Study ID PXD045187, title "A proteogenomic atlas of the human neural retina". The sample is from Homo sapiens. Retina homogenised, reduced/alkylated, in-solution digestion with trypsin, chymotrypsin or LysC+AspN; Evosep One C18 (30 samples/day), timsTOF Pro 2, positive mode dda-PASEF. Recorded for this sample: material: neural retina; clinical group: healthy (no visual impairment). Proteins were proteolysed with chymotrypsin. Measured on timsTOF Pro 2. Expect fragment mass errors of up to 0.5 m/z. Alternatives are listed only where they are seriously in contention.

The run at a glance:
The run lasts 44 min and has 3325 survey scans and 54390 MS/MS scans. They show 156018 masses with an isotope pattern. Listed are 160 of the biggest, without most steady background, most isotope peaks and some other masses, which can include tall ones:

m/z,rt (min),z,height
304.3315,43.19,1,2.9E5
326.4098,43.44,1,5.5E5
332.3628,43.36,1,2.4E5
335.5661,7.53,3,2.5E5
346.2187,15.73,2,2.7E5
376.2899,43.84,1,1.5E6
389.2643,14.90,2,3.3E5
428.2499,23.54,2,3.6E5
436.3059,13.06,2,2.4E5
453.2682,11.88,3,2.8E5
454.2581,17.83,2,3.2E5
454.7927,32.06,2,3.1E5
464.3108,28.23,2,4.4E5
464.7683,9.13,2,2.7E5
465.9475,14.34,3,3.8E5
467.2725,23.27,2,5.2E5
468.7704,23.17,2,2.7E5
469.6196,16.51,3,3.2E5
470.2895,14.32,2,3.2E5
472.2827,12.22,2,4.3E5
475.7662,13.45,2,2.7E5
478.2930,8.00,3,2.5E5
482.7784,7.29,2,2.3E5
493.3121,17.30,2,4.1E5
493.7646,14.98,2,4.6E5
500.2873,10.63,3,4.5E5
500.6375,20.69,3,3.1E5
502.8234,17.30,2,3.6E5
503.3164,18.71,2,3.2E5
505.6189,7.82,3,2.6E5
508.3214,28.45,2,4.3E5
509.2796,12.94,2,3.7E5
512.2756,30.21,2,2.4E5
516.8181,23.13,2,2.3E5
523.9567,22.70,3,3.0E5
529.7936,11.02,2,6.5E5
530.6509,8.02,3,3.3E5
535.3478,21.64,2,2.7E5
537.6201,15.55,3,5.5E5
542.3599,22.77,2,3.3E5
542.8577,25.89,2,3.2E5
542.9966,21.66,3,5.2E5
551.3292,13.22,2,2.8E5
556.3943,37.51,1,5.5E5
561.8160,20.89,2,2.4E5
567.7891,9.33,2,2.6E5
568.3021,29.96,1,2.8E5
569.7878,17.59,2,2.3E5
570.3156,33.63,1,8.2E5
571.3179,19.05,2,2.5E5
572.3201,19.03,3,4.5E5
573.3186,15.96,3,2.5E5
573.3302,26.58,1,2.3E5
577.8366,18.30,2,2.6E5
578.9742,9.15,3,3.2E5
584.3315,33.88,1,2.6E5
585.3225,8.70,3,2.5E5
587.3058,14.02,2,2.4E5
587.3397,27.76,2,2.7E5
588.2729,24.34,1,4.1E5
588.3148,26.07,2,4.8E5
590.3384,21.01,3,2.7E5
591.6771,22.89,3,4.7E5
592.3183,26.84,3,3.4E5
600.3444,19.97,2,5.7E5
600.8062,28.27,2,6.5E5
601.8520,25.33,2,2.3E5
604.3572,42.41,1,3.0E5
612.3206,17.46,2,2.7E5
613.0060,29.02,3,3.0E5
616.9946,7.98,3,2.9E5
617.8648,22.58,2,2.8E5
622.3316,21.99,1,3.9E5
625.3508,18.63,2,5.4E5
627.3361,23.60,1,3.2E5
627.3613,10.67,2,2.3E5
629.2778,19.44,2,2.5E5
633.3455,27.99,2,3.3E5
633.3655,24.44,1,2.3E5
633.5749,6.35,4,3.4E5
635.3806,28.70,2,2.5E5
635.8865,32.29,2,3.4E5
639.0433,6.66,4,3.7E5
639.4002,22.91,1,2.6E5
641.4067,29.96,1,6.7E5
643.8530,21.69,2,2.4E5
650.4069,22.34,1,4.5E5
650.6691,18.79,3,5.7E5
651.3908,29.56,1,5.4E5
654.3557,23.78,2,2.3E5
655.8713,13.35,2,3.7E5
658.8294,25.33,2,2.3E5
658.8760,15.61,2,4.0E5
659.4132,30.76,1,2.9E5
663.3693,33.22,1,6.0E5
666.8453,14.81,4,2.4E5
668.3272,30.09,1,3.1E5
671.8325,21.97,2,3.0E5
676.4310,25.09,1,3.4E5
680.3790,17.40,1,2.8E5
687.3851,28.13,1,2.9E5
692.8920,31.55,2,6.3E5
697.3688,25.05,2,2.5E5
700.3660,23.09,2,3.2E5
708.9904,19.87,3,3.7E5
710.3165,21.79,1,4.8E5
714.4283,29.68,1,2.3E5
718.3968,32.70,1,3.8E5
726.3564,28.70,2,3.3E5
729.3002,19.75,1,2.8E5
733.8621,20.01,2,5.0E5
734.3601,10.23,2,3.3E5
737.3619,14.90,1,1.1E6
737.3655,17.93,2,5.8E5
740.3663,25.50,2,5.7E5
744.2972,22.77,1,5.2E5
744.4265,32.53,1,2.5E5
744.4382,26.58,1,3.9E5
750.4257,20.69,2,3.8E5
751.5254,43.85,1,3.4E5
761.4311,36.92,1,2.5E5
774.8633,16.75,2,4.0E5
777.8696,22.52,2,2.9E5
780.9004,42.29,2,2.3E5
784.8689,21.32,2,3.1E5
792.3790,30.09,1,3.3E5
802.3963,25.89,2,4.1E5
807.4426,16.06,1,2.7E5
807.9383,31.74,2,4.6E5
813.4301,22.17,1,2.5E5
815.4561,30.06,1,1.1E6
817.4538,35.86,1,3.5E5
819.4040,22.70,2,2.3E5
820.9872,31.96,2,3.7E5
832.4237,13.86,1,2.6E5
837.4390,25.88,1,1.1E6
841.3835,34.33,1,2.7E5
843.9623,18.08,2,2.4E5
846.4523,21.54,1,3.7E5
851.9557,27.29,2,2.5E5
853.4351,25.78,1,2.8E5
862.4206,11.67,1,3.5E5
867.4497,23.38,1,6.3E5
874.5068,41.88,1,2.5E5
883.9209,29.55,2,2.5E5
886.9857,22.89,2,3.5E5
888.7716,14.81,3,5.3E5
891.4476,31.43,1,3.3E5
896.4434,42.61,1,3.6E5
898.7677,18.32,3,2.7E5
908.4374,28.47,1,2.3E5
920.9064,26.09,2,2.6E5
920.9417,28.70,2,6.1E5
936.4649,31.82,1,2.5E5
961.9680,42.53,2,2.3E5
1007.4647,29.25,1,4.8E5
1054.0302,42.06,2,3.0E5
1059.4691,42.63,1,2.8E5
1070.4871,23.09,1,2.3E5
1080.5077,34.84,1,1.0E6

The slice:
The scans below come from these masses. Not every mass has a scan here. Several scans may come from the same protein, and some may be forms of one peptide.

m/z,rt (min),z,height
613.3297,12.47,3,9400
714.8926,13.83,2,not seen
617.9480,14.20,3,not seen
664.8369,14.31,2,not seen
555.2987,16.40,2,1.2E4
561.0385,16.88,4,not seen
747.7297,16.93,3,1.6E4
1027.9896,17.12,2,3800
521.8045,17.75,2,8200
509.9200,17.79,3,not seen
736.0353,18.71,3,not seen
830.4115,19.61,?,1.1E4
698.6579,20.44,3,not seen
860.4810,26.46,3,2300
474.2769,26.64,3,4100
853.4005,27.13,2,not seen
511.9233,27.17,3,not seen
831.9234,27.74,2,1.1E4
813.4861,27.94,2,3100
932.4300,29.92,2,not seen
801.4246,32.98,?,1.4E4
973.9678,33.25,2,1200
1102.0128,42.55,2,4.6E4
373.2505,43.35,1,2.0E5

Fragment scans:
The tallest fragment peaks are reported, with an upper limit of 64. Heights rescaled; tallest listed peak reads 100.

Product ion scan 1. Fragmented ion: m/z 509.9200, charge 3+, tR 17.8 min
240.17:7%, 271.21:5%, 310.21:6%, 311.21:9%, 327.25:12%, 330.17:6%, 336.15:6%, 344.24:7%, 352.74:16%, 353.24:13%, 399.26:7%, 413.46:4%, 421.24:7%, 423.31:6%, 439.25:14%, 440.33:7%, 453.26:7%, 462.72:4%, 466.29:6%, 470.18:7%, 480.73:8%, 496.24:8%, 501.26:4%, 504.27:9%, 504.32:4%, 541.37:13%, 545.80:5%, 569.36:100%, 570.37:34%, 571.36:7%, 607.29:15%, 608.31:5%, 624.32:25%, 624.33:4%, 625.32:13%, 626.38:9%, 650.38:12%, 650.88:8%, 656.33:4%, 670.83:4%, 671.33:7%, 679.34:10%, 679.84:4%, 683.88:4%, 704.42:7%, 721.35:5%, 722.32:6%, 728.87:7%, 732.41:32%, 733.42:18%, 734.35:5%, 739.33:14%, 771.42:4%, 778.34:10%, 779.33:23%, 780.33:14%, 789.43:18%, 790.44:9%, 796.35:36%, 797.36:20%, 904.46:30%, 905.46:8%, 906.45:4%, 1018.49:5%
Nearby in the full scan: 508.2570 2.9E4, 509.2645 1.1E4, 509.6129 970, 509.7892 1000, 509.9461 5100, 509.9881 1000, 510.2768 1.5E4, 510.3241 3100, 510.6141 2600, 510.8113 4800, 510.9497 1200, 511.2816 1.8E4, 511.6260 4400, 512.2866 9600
Fragment assignments:
m/z 439.25: y3 +EKY
m/z 624.32: y5 +NA
m/z 739.33: y6 +D
m/z 796.35: y7 +G
m/z 679.34: y11++
m/z 728.87: y12++ +V
m/z 327.25: b3 +AVR
m/z 569.36: b5 +LE
m/z 732.41: b6 +Y
m/z 789.43: b7 +G
m/z 904.46: b8 +D
m/z 1018.49: b9 +N
m/z 421.24: y3-H2O
m/z 607.29: y5-NH3
m/z 721.35: y6-H2O
m/z 722.32: y6-NH3
m/z 778.34: y7-H2O
m/z 779.33: y7-NH3
m/z 423.31: b4-NH3
m/z 771.42: b7-H2O
m/z 541.37: a5
m/z 504.27: precursor-H2O+++
m/z 570.37: b5 isotope
m/z 608.31: y5-NH3 isotope
m/z 733.42: b6 isotope
m/z 780.33: y7-NH3 isotope
m/z 790.44: b7 isotope
m/z 797.36: y7 isotope
m/z 905.46: b8 isotope
Candidates:
1. AVRLEYGDNAEKY [99%]

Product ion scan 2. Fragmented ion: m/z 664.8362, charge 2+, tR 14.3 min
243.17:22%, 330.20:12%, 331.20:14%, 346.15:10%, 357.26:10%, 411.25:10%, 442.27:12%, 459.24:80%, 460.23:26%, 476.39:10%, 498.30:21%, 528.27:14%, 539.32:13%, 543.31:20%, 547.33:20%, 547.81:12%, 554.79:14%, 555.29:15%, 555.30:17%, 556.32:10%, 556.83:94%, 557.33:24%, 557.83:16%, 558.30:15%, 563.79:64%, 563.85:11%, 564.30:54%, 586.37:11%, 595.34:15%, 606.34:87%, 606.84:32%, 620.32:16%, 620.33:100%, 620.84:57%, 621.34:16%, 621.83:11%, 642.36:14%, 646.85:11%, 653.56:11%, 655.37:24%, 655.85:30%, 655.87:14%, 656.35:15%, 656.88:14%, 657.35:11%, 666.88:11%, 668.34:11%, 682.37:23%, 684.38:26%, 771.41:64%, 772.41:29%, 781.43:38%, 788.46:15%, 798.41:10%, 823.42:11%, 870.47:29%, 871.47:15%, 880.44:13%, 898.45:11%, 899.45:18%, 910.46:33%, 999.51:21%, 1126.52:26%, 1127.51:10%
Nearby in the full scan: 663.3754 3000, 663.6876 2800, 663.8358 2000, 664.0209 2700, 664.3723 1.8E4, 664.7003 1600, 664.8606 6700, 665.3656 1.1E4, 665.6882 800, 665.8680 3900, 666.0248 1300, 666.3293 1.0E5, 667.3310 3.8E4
Fragment assignments:
m/z 547.33: y5
m/z 684.38: y6 +H
m/z 771.41: y7 +S
m/z 870.47: y8 +V
m/z 999.51: y9 +E
m/z 556.83: y10++ +L
m/z 330.20: b3 +TDL
m/z 459.24: b4 +E
m/z 558.30: b5 +V
m/z 910.46: b8 +SHK
m/z 1126.52: b10 +SE
m/z 563.79: b10++
m/z 620.33: b11++ +I
m/z 655.85: precursor-H2O++
m/z 460.23: b4 isotope
m/z 772.41: y7 isotope
m/z 871.47: y8 isotope
m/z 1127.51: b10 isotope
Candidates:
1. TDLEVSHKSEIA [99%]

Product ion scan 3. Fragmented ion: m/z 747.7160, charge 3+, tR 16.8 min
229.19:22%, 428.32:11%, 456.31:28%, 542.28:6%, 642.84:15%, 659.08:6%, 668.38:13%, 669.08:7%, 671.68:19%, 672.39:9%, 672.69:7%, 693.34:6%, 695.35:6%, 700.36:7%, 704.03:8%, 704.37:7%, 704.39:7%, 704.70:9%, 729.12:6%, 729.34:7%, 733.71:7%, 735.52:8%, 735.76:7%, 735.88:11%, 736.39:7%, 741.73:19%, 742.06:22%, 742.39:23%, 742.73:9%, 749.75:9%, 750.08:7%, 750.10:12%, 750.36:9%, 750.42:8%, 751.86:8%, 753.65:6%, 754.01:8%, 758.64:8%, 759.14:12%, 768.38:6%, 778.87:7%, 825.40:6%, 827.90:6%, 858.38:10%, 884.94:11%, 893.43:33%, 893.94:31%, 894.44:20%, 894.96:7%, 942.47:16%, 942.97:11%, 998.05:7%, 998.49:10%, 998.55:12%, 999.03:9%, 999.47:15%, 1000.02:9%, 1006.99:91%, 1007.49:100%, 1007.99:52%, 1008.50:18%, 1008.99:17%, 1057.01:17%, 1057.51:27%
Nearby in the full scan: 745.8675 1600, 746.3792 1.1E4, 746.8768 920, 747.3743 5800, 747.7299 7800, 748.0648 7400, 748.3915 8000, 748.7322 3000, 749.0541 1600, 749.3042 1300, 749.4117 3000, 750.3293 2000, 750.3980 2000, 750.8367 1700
Fragment assignments:
m/z 229.19: y2 +PL
m/z 893.43: y17++
m/z 999.47: y19++ +LV
m/z 1057.51: y20++ +D
m/z 456.31: b4
m/z 668.38: b6 +PD
m/z 642.84: b12++
m/z 735.52: b14++ +NA
m/z 942.47: b18++
m/z 1007.49: b19++ +E
m/z 825.40: y8-H2O
m/z 998.05: b19-H2O++
m/z 428.32: a4
m/z 742.06: precursor-H2O+++
Candidates:
1. KDLVPDNSKTADNATKNAEPL [98%]

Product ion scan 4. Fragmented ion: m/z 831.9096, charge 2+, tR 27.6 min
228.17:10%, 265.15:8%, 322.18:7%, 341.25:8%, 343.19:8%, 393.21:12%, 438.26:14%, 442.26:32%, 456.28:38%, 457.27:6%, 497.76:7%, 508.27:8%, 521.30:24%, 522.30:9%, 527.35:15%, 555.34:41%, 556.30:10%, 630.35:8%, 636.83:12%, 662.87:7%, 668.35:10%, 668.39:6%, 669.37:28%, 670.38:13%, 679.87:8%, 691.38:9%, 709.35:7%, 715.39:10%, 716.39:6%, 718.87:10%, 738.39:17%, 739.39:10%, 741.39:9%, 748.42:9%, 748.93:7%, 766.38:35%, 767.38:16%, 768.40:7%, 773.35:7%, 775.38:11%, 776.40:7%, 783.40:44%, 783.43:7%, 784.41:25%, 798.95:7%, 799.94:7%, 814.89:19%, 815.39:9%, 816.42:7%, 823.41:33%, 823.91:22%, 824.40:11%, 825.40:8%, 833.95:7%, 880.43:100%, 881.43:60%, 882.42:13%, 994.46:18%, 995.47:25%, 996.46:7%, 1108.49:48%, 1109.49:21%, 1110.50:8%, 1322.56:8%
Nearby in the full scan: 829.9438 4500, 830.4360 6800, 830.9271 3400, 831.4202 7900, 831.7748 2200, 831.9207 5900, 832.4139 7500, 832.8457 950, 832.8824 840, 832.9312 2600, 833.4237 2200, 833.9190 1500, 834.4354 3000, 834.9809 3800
Fragment assignments:
m/z 265.15: y2 +VM[+15.9949]
m/z 322.18: y3 +G
m/z 393.21: y4 +A
m/z 521.30: y5 +K
m/z 668.35: y6 +F
m/z 783.40: y7 +D
m/z 880.43: y8 +P
m/z 994.46: y9 +N
m/z 497.76: y9++
m/z 1108.49: y10 +N
m/z 1322.56: y12 +DV
m/z 775.38: y14++ +NL
m/z 228.17: b2 +IN
m/z 341.25: b3 +L
m/z 456.28: b4 +D
m/z 555.34: b5 +V
m/z 669.37: b6 +N
m/z 995.47: b9 +NPD
m/z 709.35: y13-H2O++
m/z 438.26: b4-H2O
m/z 527.35: a5
m/z 457.27: b4 isotope
m/z 522.30: y5 isotope
m/z 556.30: b5 isotope
m/z 670.38: b6 isotope
m/z 881.43: y8 isotope
m/z 996.46: b9 isotope
m/z 1109.49: y10 isotope
Candidates:
1. INLDVNNPDFKAGVM[+15.9949] [99%]

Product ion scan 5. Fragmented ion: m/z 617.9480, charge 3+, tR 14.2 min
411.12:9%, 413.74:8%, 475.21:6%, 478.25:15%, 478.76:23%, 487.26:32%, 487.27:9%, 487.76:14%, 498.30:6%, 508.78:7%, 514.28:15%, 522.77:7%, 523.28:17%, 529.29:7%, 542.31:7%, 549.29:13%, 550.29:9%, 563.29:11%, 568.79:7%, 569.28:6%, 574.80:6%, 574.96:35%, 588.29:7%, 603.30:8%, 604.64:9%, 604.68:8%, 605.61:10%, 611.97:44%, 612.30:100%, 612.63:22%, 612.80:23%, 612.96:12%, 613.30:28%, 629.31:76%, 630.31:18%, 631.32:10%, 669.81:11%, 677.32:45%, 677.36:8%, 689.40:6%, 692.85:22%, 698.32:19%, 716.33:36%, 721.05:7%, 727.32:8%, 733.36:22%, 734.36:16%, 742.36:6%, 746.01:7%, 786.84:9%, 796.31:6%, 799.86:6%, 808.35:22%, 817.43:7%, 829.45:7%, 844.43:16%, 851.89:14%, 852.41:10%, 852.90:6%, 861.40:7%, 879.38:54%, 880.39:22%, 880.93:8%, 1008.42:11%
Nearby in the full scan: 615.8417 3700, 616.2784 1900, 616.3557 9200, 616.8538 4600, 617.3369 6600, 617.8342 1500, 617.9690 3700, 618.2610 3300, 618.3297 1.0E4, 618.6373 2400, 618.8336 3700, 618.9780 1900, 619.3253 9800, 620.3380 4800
Fragment assignments:
m/z 677.32: y6
m/z 808.35: y7 +M
m/z 879.38: y8 +A
m/z 1008.42: y9 +E
m/z 568.79: y10++ +K
m/z 669.81: y12++ +DS
m/z 727.32: y13++ +D
m/z 574.96: y15+++ +RI
m/z 514.28: b4
m/z 629.31: b5 +D
m/z 716.33: b6 +S
m/z 844.43: b7 +K
m/z 487.26: b8++ +E
m/z 522.77: b9++ +A
m/z 588.29: b10++ +M
m/z 851.89: b15++
m/z 861.40: y8-H2O
m/z 698.32: b6-H2O
m/z 478.25: b8-H2O++
m/z 611.97: precursor-H2O+++
m/z 630.31: b5 isotope
m/z 880.39: y8 isotope
Candidates:
1. ERIDDSKEAMERANGM [99%]

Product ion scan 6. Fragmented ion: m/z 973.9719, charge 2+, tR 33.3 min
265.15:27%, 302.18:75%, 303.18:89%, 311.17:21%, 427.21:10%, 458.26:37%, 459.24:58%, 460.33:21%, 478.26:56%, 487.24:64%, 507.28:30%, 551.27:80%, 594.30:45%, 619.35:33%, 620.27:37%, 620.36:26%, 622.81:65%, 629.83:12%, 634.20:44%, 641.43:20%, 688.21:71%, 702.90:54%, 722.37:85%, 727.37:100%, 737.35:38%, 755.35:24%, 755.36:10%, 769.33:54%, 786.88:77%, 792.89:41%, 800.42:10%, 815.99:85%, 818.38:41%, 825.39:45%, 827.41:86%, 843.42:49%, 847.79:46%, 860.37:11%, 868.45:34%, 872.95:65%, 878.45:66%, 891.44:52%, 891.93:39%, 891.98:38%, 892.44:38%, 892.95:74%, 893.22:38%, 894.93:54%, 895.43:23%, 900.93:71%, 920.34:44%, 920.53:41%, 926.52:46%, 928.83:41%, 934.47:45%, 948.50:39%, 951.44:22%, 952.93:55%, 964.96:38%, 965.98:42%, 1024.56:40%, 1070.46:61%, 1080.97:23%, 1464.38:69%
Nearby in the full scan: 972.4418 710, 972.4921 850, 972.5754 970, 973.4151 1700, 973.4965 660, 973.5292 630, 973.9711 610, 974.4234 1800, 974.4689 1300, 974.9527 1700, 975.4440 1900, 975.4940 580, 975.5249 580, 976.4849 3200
Fragment assignments: nothing assigned
Candidates: no reliable match

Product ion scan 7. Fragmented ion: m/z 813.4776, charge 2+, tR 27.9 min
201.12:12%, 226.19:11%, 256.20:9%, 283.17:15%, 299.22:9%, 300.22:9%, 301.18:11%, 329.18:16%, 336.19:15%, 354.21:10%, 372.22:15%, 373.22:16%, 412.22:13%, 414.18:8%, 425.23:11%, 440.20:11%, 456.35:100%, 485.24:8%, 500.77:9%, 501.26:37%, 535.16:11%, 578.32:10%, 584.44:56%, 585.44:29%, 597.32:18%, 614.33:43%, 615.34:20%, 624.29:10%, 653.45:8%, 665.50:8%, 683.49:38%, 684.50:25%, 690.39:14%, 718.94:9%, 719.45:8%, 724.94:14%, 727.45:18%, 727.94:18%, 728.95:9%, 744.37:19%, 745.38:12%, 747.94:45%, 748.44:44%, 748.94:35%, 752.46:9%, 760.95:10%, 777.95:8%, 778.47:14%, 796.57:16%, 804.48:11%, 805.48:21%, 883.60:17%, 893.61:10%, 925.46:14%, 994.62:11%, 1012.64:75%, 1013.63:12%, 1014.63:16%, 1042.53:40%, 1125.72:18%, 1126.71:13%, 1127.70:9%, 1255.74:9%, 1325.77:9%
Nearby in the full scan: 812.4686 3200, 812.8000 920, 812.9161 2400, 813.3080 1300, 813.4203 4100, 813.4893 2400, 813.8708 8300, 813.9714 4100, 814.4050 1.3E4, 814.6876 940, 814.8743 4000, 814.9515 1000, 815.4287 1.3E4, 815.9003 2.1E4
Fragment assignments:
m/z 456.35: y4
m/z 584.44: y5 +K
m/z 683.49: y6 +V
m/z 796.57: y7 +I
m/z 883.60: y8 +S
m/z 1012.64: y9 +E
m/z 1125.72: y10 +I
m/z 1325.77: y12 +AE
m/z 727.45: y13++ +Q
m/z 777.95: y14++ +T
m/z 301.18: b3 +ATQ
m/z 372.22: b4 +A
m/z 501.26: b5 +E
m/z 614.33: b6 +I
m/z 1042.53: b10
m/z 747.94: b14++
m/z 665.50: y6-H2O
m/z 994.62: y9-H2O
m/z 283.17: b3-H2O
m/z 354.21: b4-H2O
m/z 597.32: b6-NH3
m/z 925.46: b9-H2O
m/z 804.48: precursor-H2O++
m/z 585.44: y5 isotope
m/z 615.34: b6 isotope
m/z 1013.63: y9 isotope
m/z 1126.71: y10 isotope
Candidates:
1. ATQAEIESIVKPKVL [99%]

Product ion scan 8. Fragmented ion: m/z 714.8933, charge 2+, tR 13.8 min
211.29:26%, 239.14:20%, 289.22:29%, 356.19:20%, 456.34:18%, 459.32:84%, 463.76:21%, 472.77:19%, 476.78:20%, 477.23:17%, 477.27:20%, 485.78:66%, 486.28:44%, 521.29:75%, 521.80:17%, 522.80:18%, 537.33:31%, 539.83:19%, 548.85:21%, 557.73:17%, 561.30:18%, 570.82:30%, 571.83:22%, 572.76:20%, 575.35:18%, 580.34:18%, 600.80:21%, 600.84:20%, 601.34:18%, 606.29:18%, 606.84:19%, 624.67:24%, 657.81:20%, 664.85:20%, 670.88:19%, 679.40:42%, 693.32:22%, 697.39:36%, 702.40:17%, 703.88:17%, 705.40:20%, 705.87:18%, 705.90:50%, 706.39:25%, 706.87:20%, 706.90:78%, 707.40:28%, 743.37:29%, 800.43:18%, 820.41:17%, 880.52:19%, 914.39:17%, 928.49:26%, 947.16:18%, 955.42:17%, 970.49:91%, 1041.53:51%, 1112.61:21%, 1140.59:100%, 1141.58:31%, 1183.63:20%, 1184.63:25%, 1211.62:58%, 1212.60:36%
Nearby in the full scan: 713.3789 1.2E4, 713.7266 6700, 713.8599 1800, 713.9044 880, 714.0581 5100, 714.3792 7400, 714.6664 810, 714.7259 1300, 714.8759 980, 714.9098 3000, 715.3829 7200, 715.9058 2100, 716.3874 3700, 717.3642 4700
Fragment assignments:
m/z 289.22: y3 +AKA
m/z 459.32: y5 +AV
m/z 702.40: y7 +QD
m/z 601.34: y11++
m/z 970.49: b8
m/z 485.78: b8++
m/z 1041.53: b9 +A
m/z 521.29: b9++
m/z 1140.59: b10 +V
m/z 1211.62: b11 +A
m/z 1184.63: y11-NH3
m/z 1112.61: a10
m/z 1183.63: y11-H2O or a11
m/z 705.90: precursor-H2O++
m/z 1141.58: b10 isotope
m/z 1212.60: b11 isotope
Candidates:
1. VQERLTQDAVAKA [75%]
2. NLGLSRVDDAVAAK [20%]
More than one sequence is compatible with the scan.

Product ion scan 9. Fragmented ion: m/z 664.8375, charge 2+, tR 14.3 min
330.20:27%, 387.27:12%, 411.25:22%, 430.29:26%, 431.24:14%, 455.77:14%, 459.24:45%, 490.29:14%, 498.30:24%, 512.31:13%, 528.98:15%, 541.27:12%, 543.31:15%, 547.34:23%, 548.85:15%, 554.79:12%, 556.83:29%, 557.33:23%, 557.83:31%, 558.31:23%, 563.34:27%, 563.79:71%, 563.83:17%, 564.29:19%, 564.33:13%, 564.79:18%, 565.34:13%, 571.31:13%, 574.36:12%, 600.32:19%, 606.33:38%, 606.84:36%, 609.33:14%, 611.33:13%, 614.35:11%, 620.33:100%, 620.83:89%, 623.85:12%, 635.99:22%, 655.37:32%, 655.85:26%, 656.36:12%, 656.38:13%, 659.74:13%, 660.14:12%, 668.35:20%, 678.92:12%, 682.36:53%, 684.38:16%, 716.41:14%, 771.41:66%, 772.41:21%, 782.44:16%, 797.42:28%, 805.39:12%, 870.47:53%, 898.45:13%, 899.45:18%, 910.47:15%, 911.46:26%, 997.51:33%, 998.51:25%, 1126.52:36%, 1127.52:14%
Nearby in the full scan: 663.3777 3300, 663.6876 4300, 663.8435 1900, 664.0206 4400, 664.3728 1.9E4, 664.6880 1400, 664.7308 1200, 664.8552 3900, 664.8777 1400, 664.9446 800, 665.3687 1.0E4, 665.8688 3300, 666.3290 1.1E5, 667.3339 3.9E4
The same precursor as scan 2 and at about the same time. Recurring here: that scan's b10, b10++, b11++, y5, y6, y7, y8 and y10++.
Fragment assignments:
m/z 547.34: y5
m/z 684.38: y6 +H
m/z 771.41: y7 +S
m/z 870.47: y8 +V
m/z 556.83: y10++ +LE
m/z 614.35: y11++ +D
m/z 330.20: b3 +TDL
m/z 459.24: b4 +E
m/z 558.31: b5 +V
m/z 782.44: b7 +SH
m/z 910.47: b8 +K
m/z 997.51: b9 +S
m/z 1126.52: b10 +E
m/z 563.79: b10++
m/z 620.33: b11++ +I
m/z 655.37: precursor-H2O++
m/z 772.41: y7 isotope
m/z 998.51: b9 isotope
m/z 1127.52: b10 isotope
Candidates:
1. TDLEVSHKSEIA [99%]

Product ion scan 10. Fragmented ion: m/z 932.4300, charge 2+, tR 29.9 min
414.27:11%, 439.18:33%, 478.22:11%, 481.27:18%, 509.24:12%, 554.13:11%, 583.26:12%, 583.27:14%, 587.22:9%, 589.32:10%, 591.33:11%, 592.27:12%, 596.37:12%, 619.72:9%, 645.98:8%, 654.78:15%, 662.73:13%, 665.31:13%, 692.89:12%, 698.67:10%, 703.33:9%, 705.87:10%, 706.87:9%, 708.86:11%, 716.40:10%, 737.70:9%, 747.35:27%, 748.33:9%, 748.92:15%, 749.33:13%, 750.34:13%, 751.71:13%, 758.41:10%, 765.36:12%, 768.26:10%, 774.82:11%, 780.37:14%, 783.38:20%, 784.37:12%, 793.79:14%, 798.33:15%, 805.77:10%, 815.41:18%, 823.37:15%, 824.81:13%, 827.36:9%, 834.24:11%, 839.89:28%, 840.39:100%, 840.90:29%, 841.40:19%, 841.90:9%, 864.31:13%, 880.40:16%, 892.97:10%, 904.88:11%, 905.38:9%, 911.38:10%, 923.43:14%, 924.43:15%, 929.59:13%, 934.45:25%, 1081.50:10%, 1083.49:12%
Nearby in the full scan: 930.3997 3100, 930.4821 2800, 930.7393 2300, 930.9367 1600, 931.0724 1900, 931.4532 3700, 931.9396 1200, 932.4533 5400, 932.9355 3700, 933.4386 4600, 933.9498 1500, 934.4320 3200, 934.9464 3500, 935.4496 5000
Fragment assignments:
m/z 481.27: y4
m/z 1081.50: y9
m/z 583.27: b7
m/z 783.38: b9 +SL
m/z 880.40: b10 +P
m/z 509.24: b6-NH3
m/z 765.36: b9-H2O
m/z 923.43: precursor-H2O++
m/z 784.37: b9 isotope
Candidates:
1. NAPDGAGSLPC[+57.0215]TELPHDL [60%]

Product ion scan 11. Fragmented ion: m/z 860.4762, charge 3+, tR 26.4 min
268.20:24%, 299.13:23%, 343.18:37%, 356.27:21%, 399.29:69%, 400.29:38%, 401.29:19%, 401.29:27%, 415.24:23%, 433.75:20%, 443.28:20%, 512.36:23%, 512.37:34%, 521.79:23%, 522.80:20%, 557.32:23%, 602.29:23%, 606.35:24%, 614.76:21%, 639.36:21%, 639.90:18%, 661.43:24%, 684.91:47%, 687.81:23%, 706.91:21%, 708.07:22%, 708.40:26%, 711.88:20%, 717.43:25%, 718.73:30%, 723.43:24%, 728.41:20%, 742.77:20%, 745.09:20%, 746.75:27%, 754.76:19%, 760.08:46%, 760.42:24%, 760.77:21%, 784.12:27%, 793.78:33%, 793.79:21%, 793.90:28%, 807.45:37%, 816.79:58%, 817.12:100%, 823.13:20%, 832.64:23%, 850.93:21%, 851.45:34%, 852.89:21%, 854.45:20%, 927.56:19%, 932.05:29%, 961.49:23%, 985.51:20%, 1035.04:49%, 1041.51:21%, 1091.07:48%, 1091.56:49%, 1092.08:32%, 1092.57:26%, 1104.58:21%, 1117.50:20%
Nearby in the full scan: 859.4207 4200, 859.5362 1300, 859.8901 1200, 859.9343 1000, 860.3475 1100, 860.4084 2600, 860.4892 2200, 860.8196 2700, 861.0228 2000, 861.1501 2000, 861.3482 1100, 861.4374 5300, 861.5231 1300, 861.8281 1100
Fragment assignments:
m/z 399.29: y4
m/z 512.37: y5 +L
m/z 927.56: y9
m/z 684.91: y13++
m/z 1041.51: b9
m/z 606.35: b11++ +VA
m/z 1035.04: b19++
m/z 1091.56: b20++ +L
m/z 760.08: b21+++ +P
m/z 817.12: b23+++ +VA
Candidates:
1. VQERLTQDAVAKANQTKEGLPVAL [60%]

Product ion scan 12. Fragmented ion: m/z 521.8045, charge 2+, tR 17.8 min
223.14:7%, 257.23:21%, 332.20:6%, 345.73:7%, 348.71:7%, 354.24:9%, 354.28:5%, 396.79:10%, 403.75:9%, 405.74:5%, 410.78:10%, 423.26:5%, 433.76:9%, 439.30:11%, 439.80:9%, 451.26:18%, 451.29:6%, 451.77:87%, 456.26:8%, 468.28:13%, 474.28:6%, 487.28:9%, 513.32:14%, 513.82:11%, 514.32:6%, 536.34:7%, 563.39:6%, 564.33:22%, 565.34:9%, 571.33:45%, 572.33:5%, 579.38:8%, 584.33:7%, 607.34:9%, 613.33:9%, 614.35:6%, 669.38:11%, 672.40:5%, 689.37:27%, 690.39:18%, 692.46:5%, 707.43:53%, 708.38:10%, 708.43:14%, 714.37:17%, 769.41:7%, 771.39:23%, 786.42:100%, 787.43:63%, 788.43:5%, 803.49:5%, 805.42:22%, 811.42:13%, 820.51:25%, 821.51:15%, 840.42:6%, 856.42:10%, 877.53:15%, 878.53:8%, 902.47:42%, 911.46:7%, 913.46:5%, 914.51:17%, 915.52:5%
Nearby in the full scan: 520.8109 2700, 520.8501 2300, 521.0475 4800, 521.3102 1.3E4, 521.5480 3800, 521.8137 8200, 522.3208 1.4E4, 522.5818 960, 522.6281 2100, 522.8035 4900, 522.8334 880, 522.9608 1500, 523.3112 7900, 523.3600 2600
Fragment assignments:
m/z 223.14: y2 +GF
m/z 689.37: y7
m/z 786.42: y8 +P
m/z 914.51: y9 +K
m/z 257.23: b2 +KK
m/z 354.24: b3 +P
m/z 451.26: b4 +P
m/z 579.38: b6 +GA
m/z 707.43: b7 +Q
m/z 820.51: b8 +L
m/z 877.53: b9 +G
m/z 672.40: y7-NH3
m/z 769.41: y8-NH3
m/z 803.49: b8-NH3
m/z 423.26: a4
m/z 708.38: b7 isotope
m/z 787.43: y8 isotope
m/z 821.51: b8 isotope
m/z 878.53: b9 isotope
m/z 915.52: y9 isotope
Candidates:
1. KKPPGAQLGF [99%]

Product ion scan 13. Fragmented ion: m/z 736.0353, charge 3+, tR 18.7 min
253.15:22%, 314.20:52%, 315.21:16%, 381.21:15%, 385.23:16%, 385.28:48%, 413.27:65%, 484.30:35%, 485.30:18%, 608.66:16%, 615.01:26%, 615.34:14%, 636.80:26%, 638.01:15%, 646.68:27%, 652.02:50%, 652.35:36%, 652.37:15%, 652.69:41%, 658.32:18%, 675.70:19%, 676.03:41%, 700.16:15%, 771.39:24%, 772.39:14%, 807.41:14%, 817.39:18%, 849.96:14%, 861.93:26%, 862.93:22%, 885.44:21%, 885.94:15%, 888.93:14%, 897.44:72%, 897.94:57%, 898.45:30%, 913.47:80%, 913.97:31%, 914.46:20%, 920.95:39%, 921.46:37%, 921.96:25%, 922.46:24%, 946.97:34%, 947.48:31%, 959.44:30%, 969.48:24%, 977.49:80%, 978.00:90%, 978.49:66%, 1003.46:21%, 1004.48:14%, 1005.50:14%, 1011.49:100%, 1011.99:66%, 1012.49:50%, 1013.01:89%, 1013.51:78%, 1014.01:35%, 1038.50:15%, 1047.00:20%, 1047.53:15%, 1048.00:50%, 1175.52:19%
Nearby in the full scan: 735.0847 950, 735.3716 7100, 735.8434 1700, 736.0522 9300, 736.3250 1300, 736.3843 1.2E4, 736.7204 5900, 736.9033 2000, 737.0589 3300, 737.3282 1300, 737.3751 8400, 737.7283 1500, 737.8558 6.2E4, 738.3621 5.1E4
Fragment assignments:
m/z 253.15: y2 +AY
m/z 381.21: y3 +Q
m/z 861.93: y16++
m/z 897.44: y17++ +A
m/z 946.97: y18++ +V
m/z 1011.49: y19++ +E
m/z 1047.00: y20++ +A
m/z 314.20: b3 +LAE
m/z 413.27: b4 +V
m/z 484.30: b5 +A
m/z 913.47: b18++
m/z 978.00: b19++ +Q
m/z 652.35: b19+++
m/z 1013.01: b20++ +A
m/z 385.23: a4
Candidates:
1. LAEVAAGDDKKGIVDQSQQAY [90%]

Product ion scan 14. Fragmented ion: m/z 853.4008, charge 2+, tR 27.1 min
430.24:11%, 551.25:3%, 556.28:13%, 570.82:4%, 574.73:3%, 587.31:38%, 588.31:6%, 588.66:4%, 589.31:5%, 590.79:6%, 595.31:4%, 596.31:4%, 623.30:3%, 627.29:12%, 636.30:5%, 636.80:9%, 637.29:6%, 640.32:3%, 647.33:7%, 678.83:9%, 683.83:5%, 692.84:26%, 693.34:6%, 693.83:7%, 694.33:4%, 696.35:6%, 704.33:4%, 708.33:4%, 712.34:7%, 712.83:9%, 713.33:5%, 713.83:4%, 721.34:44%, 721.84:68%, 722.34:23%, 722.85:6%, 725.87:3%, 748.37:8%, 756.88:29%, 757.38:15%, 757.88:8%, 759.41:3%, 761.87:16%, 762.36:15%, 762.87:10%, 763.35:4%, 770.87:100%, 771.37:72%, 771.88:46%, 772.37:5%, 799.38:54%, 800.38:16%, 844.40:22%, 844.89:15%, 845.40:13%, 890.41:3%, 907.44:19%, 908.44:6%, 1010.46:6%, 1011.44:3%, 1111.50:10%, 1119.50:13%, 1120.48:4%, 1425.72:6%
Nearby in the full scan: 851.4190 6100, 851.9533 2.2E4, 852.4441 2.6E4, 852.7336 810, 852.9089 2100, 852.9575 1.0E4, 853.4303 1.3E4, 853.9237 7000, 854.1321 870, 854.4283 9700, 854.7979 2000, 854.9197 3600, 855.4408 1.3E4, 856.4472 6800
Fragment assignments:
m/z 595.31: y5
m/z 696.35: y6 +T
m/z 907.44: y8 +PN
m/z 1119.50: y10 +PD
m/z 587.31: b6
m/z 799.38: b8 +PD
m/z 1010.46: b10 +PN
m/z 1111.50: b11 +T
m/z 556.28: b11++
m/z 692.84: b13++ +C[+57.0215]L
m/z 721.34: b14++ +G
m/z 770.87: b15++ +V
m/z 890.41: y8-NH3
m/z 844.40: precursor-H2O++
m/z 588.31: b6 isotope
m/z 800.38: b8 isotope
m/z 908.44: y8 isotope
m/z 1011.44: b10 isotope
m/z 1120.48: y10 isotope
Candidates:
1. TGSRANPDPNTC[+57.0215]LGVF [99%]

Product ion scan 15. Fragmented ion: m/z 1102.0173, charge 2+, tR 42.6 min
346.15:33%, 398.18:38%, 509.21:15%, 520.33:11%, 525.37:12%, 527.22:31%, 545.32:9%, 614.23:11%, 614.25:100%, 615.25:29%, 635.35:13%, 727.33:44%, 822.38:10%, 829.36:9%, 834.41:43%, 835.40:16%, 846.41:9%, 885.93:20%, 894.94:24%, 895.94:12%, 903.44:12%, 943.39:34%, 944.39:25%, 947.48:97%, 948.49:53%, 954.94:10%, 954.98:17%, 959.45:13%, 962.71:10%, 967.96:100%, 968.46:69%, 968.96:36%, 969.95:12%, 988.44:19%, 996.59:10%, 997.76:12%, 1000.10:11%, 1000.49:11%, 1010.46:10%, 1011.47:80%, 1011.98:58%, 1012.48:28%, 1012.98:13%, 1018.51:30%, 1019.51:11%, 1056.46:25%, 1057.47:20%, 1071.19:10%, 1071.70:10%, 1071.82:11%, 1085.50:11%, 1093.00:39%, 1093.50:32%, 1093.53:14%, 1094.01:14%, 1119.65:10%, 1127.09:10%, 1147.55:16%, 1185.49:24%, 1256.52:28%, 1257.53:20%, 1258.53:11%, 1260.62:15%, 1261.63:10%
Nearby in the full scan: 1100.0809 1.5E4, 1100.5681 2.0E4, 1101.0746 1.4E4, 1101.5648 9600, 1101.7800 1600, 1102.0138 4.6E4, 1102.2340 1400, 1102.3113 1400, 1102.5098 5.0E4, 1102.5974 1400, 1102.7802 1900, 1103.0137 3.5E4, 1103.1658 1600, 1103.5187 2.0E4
Fragment assignments:
m/z 398.18: y3 +ESY
m/z 527.22: y4 +E
m/z 614.25: y5 +S
m/z 727.33: y6 +L
m/z 943.39: y8 +DT
m/z 1056.46: y9 +L
m/z 1185.49: y10 +E
m/z 1256.52: y11 +A
m/z 834.41: b8
m/z 947.48: b9 +I
m/z 1018.51: b10 +A
m/z 1147.55: b11 +E
m/z 1260.62: b12 +L
m/z 967.96: b18++
m/z 1011.47: b19++ +S
m/z 509.21: y4-H2O
m/z 1000.49: b10-H2O
m/z 1093.00: precursor-H2O++
m/z 615.25: y5 isotope
m/z 835.40: b8 isotope
m/z 944.39: y8 isotope
m/z 948.49: b9 isotope
m/z 1019.51: b10 isotope
m/z 1057.47: y9 isotope
m/z 1257.53: y11 isotope
m/z 1261.63: b12 isotope
Candidates:
1. AKTAFDEAIAELDTLSEESY [99%]

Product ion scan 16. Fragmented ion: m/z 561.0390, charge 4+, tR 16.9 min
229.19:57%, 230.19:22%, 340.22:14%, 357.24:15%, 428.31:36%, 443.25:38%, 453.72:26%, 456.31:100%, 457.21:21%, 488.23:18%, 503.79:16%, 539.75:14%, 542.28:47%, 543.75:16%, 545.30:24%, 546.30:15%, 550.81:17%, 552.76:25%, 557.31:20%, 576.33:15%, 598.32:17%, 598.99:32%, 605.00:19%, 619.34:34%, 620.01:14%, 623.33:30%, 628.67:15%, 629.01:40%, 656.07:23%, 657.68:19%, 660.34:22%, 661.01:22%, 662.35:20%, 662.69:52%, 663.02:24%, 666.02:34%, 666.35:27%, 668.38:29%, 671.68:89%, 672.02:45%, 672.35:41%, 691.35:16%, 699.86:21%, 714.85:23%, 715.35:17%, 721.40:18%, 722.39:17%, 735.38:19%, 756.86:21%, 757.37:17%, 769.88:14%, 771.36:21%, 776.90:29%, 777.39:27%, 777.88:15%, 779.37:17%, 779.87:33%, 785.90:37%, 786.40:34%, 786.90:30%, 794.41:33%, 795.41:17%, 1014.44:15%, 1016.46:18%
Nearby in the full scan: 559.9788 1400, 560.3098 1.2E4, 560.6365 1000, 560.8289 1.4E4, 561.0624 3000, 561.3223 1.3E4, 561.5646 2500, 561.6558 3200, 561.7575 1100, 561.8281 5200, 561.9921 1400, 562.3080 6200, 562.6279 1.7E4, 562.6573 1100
Same neutral mass as scan 3, at another charge and at about the same time. Recurring here: that scan's b4, b6, b14++ and y2.
Fragment assignments:
m/z 229.19: y2 +PL
m/z 357.24: b3 +KDL
m/z 456.31: b4 +V
m/z 668.38: b6 +PD
m/z 699.86: b13++
m/z 735.38: b14++ +A
m/z 785.90: b15++ +T
m/z 672.02: b19+++
m/z 340.22: b3-NH3 or y3-H2O
m/z 629.01: b18+++ or y18+++
m/z 457.21: b4 isotope
Candidates:
1. KDLVPDNSKTADNATKNAEPL [99%]

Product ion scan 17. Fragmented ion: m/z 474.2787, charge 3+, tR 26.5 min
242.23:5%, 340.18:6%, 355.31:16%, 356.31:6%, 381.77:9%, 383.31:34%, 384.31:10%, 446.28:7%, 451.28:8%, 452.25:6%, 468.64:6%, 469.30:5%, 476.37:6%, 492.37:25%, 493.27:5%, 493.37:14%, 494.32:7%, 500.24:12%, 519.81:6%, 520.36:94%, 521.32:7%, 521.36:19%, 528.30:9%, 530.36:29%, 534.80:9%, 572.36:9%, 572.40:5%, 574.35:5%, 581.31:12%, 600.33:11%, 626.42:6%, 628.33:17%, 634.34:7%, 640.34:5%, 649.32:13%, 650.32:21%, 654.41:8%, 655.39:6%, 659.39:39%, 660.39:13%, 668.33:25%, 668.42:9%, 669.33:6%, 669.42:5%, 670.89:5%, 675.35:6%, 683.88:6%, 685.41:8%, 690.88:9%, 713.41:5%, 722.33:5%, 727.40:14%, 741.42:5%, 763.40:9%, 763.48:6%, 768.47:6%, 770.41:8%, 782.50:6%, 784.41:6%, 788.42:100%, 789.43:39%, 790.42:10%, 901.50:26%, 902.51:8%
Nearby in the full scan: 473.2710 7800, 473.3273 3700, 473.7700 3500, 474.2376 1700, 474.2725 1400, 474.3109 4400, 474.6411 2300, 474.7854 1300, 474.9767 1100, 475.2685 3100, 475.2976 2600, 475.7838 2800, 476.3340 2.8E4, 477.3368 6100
Fragment assignments:
m/z 530.36: y4
m/z 659.39: y5 +E
m/z 788.42: y6 +E
m/z 901.50: y7 +I
m/z 451.28: y7++
m/z 519.81: y8++ +H
m/z 383.31: b3 +RLL
m/z 520.36: b4 +H
m/z 381.77: b6++ +IE
m/z 446.28: b7++ +E
m/z 581.31: b9++ +LR
m/z 770.41: y6-H2O
m/z 242.23: a2
m/z 355.31: a3
m/z 492.37: a4
m/z 384.31: b3 isotope
m/z 521.32: b4 isotope
m/z 660.39: y5 isotope
m/z 789.43: y6 isotope
m/z 902.51: y7 isotope
Candidates:
1. RLLHIEELREL [99%]

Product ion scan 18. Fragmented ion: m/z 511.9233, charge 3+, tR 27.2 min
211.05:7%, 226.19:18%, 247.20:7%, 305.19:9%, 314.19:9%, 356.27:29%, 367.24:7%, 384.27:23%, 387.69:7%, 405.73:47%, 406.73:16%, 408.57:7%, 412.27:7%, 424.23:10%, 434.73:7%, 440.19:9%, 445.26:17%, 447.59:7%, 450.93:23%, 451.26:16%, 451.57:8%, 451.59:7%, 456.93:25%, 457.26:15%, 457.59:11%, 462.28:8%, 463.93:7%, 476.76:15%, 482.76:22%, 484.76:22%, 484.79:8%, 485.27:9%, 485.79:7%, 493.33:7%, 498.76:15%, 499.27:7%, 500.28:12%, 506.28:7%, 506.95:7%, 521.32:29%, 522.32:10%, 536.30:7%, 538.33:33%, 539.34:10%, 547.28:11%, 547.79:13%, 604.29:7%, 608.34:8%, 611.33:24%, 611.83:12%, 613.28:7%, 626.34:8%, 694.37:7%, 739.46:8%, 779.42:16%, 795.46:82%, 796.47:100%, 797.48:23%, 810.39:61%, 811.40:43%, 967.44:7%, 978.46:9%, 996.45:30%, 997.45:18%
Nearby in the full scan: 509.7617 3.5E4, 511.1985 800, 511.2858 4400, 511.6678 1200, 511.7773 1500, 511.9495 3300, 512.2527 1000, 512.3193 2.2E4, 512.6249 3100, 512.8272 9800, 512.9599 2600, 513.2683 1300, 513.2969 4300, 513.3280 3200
Fragment assignments:
m/z 538.33: y4
m/z 463.93: y7++ +SDW
m/z 384.27: b3 +RNI
m/z 521.32: b4 +H
m/z 608.34: b5 +S
m/z 810.39: b7 +SD
m/z 405.73: b7++
m/z 996.45: b8 +W
m/z 547.28: b9++ +P
m/z 611.33: b10++ +K
m/z 457.26: b11+++ +F
m/z 424.23: y3-NH3
m/z 367.24: b3-NH3
m/z 978.46: b8-H2O
m/z 356.27: a3
m/z 493.33: a4
m/z 522.32: b4 isotope
m/z 539.34: y4 isotope
m/z 997.45: b8 isotope
Candidates:
1. RNIHSSDWPKFF [99%]

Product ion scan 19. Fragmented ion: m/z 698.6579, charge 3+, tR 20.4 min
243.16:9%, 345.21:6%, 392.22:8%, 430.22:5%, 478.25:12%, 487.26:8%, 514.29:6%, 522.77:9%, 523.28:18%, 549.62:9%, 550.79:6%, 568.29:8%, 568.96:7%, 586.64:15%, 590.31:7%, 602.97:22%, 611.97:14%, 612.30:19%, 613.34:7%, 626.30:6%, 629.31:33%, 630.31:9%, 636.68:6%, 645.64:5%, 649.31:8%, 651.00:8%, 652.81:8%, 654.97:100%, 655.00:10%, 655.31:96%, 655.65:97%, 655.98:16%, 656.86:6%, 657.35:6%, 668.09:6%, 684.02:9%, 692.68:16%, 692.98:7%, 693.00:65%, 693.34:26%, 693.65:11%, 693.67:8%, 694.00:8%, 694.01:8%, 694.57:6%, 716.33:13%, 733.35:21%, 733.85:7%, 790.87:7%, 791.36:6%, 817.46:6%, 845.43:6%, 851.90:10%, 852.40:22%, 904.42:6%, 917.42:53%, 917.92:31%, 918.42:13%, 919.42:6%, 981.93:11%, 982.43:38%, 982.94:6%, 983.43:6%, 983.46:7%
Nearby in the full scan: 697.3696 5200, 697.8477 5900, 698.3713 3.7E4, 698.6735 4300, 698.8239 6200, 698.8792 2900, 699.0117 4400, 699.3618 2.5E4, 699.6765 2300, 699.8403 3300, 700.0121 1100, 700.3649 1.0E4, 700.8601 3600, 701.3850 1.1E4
Compared with scan 5, this peptide measures about 242.13 Da heavier. Recurring here: scan 5's b4, b5, b6, b8++, b9++ and b15++. Moved by the same mass, divided by the ion's charge: that scan's y12++ to 790.87 (y14++ here).
Fragment assignments:
m/z 392.22: y3 +MEL
m/z 733.35: y13++
m/z 790.87: y14++ +D
m/z 514.29: b4
m/z 629.31: b5 +D
m/z 716.33: b6 +S
m/z 487.26: b8++ +KE
m/z 522.77: b9++ +A
m/z 652.81: b11++ +ME
m/z 549.62: b14+++ +RAN
m/z 851.90: b15++ +G
m/z 917.42: b16++ +M
m/z 982.43: b17++ +E
m/z 654.97: b17+++
m/z 243.16: y2-H2O
m/z 612.30: b5-NH3 or b16+++
m/z 693.00: precursor-H2O+++
m/z 630.31: b5 isotope
Candidates:
1. ERIDDSKEAMERANGMEL [99%]

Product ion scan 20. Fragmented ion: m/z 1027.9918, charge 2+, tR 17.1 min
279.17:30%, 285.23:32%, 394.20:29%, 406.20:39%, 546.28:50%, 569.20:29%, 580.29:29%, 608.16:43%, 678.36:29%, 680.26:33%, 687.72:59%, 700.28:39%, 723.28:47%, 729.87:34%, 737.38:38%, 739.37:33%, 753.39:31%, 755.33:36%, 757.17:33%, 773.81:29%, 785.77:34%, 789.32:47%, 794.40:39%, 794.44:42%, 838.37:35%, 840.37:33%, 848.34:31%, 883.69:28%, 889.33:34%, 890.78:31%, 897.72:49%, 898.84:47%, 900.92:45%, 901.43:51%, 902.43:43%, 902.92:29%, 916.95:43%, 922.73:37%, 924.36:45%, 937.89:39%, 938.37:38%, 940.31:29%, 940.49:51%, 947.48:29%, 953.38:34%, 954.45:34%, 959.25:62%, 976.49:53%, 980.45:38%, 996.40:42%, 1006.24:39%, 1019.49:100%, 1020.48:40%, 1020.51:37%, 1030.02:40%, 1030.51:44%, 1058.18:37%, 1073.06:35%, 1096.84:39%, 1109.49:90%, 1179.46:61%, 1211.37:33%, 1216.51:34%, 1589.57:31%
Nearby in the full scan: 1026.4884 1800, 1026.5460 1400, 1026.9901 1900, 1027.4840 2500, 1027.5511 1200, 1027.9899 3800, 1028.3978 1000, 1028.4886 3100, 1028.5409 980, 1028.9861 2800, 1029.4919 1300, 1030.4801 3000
Fragment assignments: nothing assigned
Candidates: no confident match

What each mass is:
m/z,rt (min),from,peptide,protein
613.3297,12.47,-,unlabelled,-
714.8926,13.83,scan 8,VQERLTQDAVAKA (uncertain),"RTRAF, if the peptide is right"
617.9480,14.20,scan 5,ERIDDSKEAMERANGM,TRA2A
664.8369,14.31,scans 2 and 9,TDLEVSHKSEIA,RTN4
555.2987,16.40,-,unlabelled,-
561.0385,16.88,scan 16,KDLVPDNSKTADNATKNAEPL,RTRAF
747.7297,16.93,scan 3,KDLVPDNSKTADNATKNAEPL,RTRAF
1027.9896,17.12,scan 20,unlabelled,-
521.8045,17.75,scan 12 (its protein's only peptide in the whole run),KKPPGAQLGF,PDZD11 (rests on one peptide)
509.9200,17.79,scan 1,AVRLEYGDNAEKY,RTRAF
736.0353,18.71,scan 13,LAEVAAGDDKKGIVDQSQQAY,YWHAZ
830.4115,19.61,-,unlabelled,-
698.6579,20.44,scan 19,ERIDDSKEAMERANGMEL,TRA2A
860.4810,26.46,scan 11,VQERLTQDAVAKANQTKEGLPVAL (uncertain),"RTRAF, if the peptide is right"
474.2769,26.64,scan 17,RLLHIEELREL,RTRAF
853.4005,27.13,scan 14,TGSRANPDPNTC[+57.0215]LGVF,TRA2A
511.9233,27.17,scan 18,RNIHSSDWPKFF,RTRAF
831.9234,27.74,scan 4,INLDVNNPDFKAGVM[+15.9949],RTRAF
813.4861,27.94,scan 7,ATQAEIESIVKPKVL,RTN4
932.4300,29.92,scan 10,NAPDGAGSLPC[+57.0215]TELPHDL (uncertain),"RTN4, if the peptide is right"
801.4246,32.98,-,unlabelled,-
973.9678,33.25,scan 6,unlabelled,-
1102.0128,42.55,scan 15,AKTAFDEAIAELDTLSEESY,YWHAZ
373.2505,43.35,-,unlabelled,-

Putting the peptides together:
- Scans 1, 3, 4, 16, 17 and 18: 5 peptides of RNA transcription, translation and transport factor protein (RTRAF, Q9Y224). These scans cover residues 49-60, 87-135 and 205-215 of its 244 residues. Scans 8 and 11 may belong here too.
- Scans 2, 7 and 9: 2 peptides of Reticulon-4 (RTN4, Q9NQC3). These scans cover residues 890-901 and 959-973 of its 1192 residues. Scan 10 may belong here too.
- Scans 5, 14 and 19: 3 peptides of Transformer-2 protein homolog alpha (TRA2A, Q13595). These scans cover residues 109-124 and 168-185 of its 282 residues.
- Scans 13 and 15: 2 peptides of 14-3-3 protein zeta/delta (YWHAZ, P63104). These scans cover residues 129-149 and 192-211 of its 245 residues.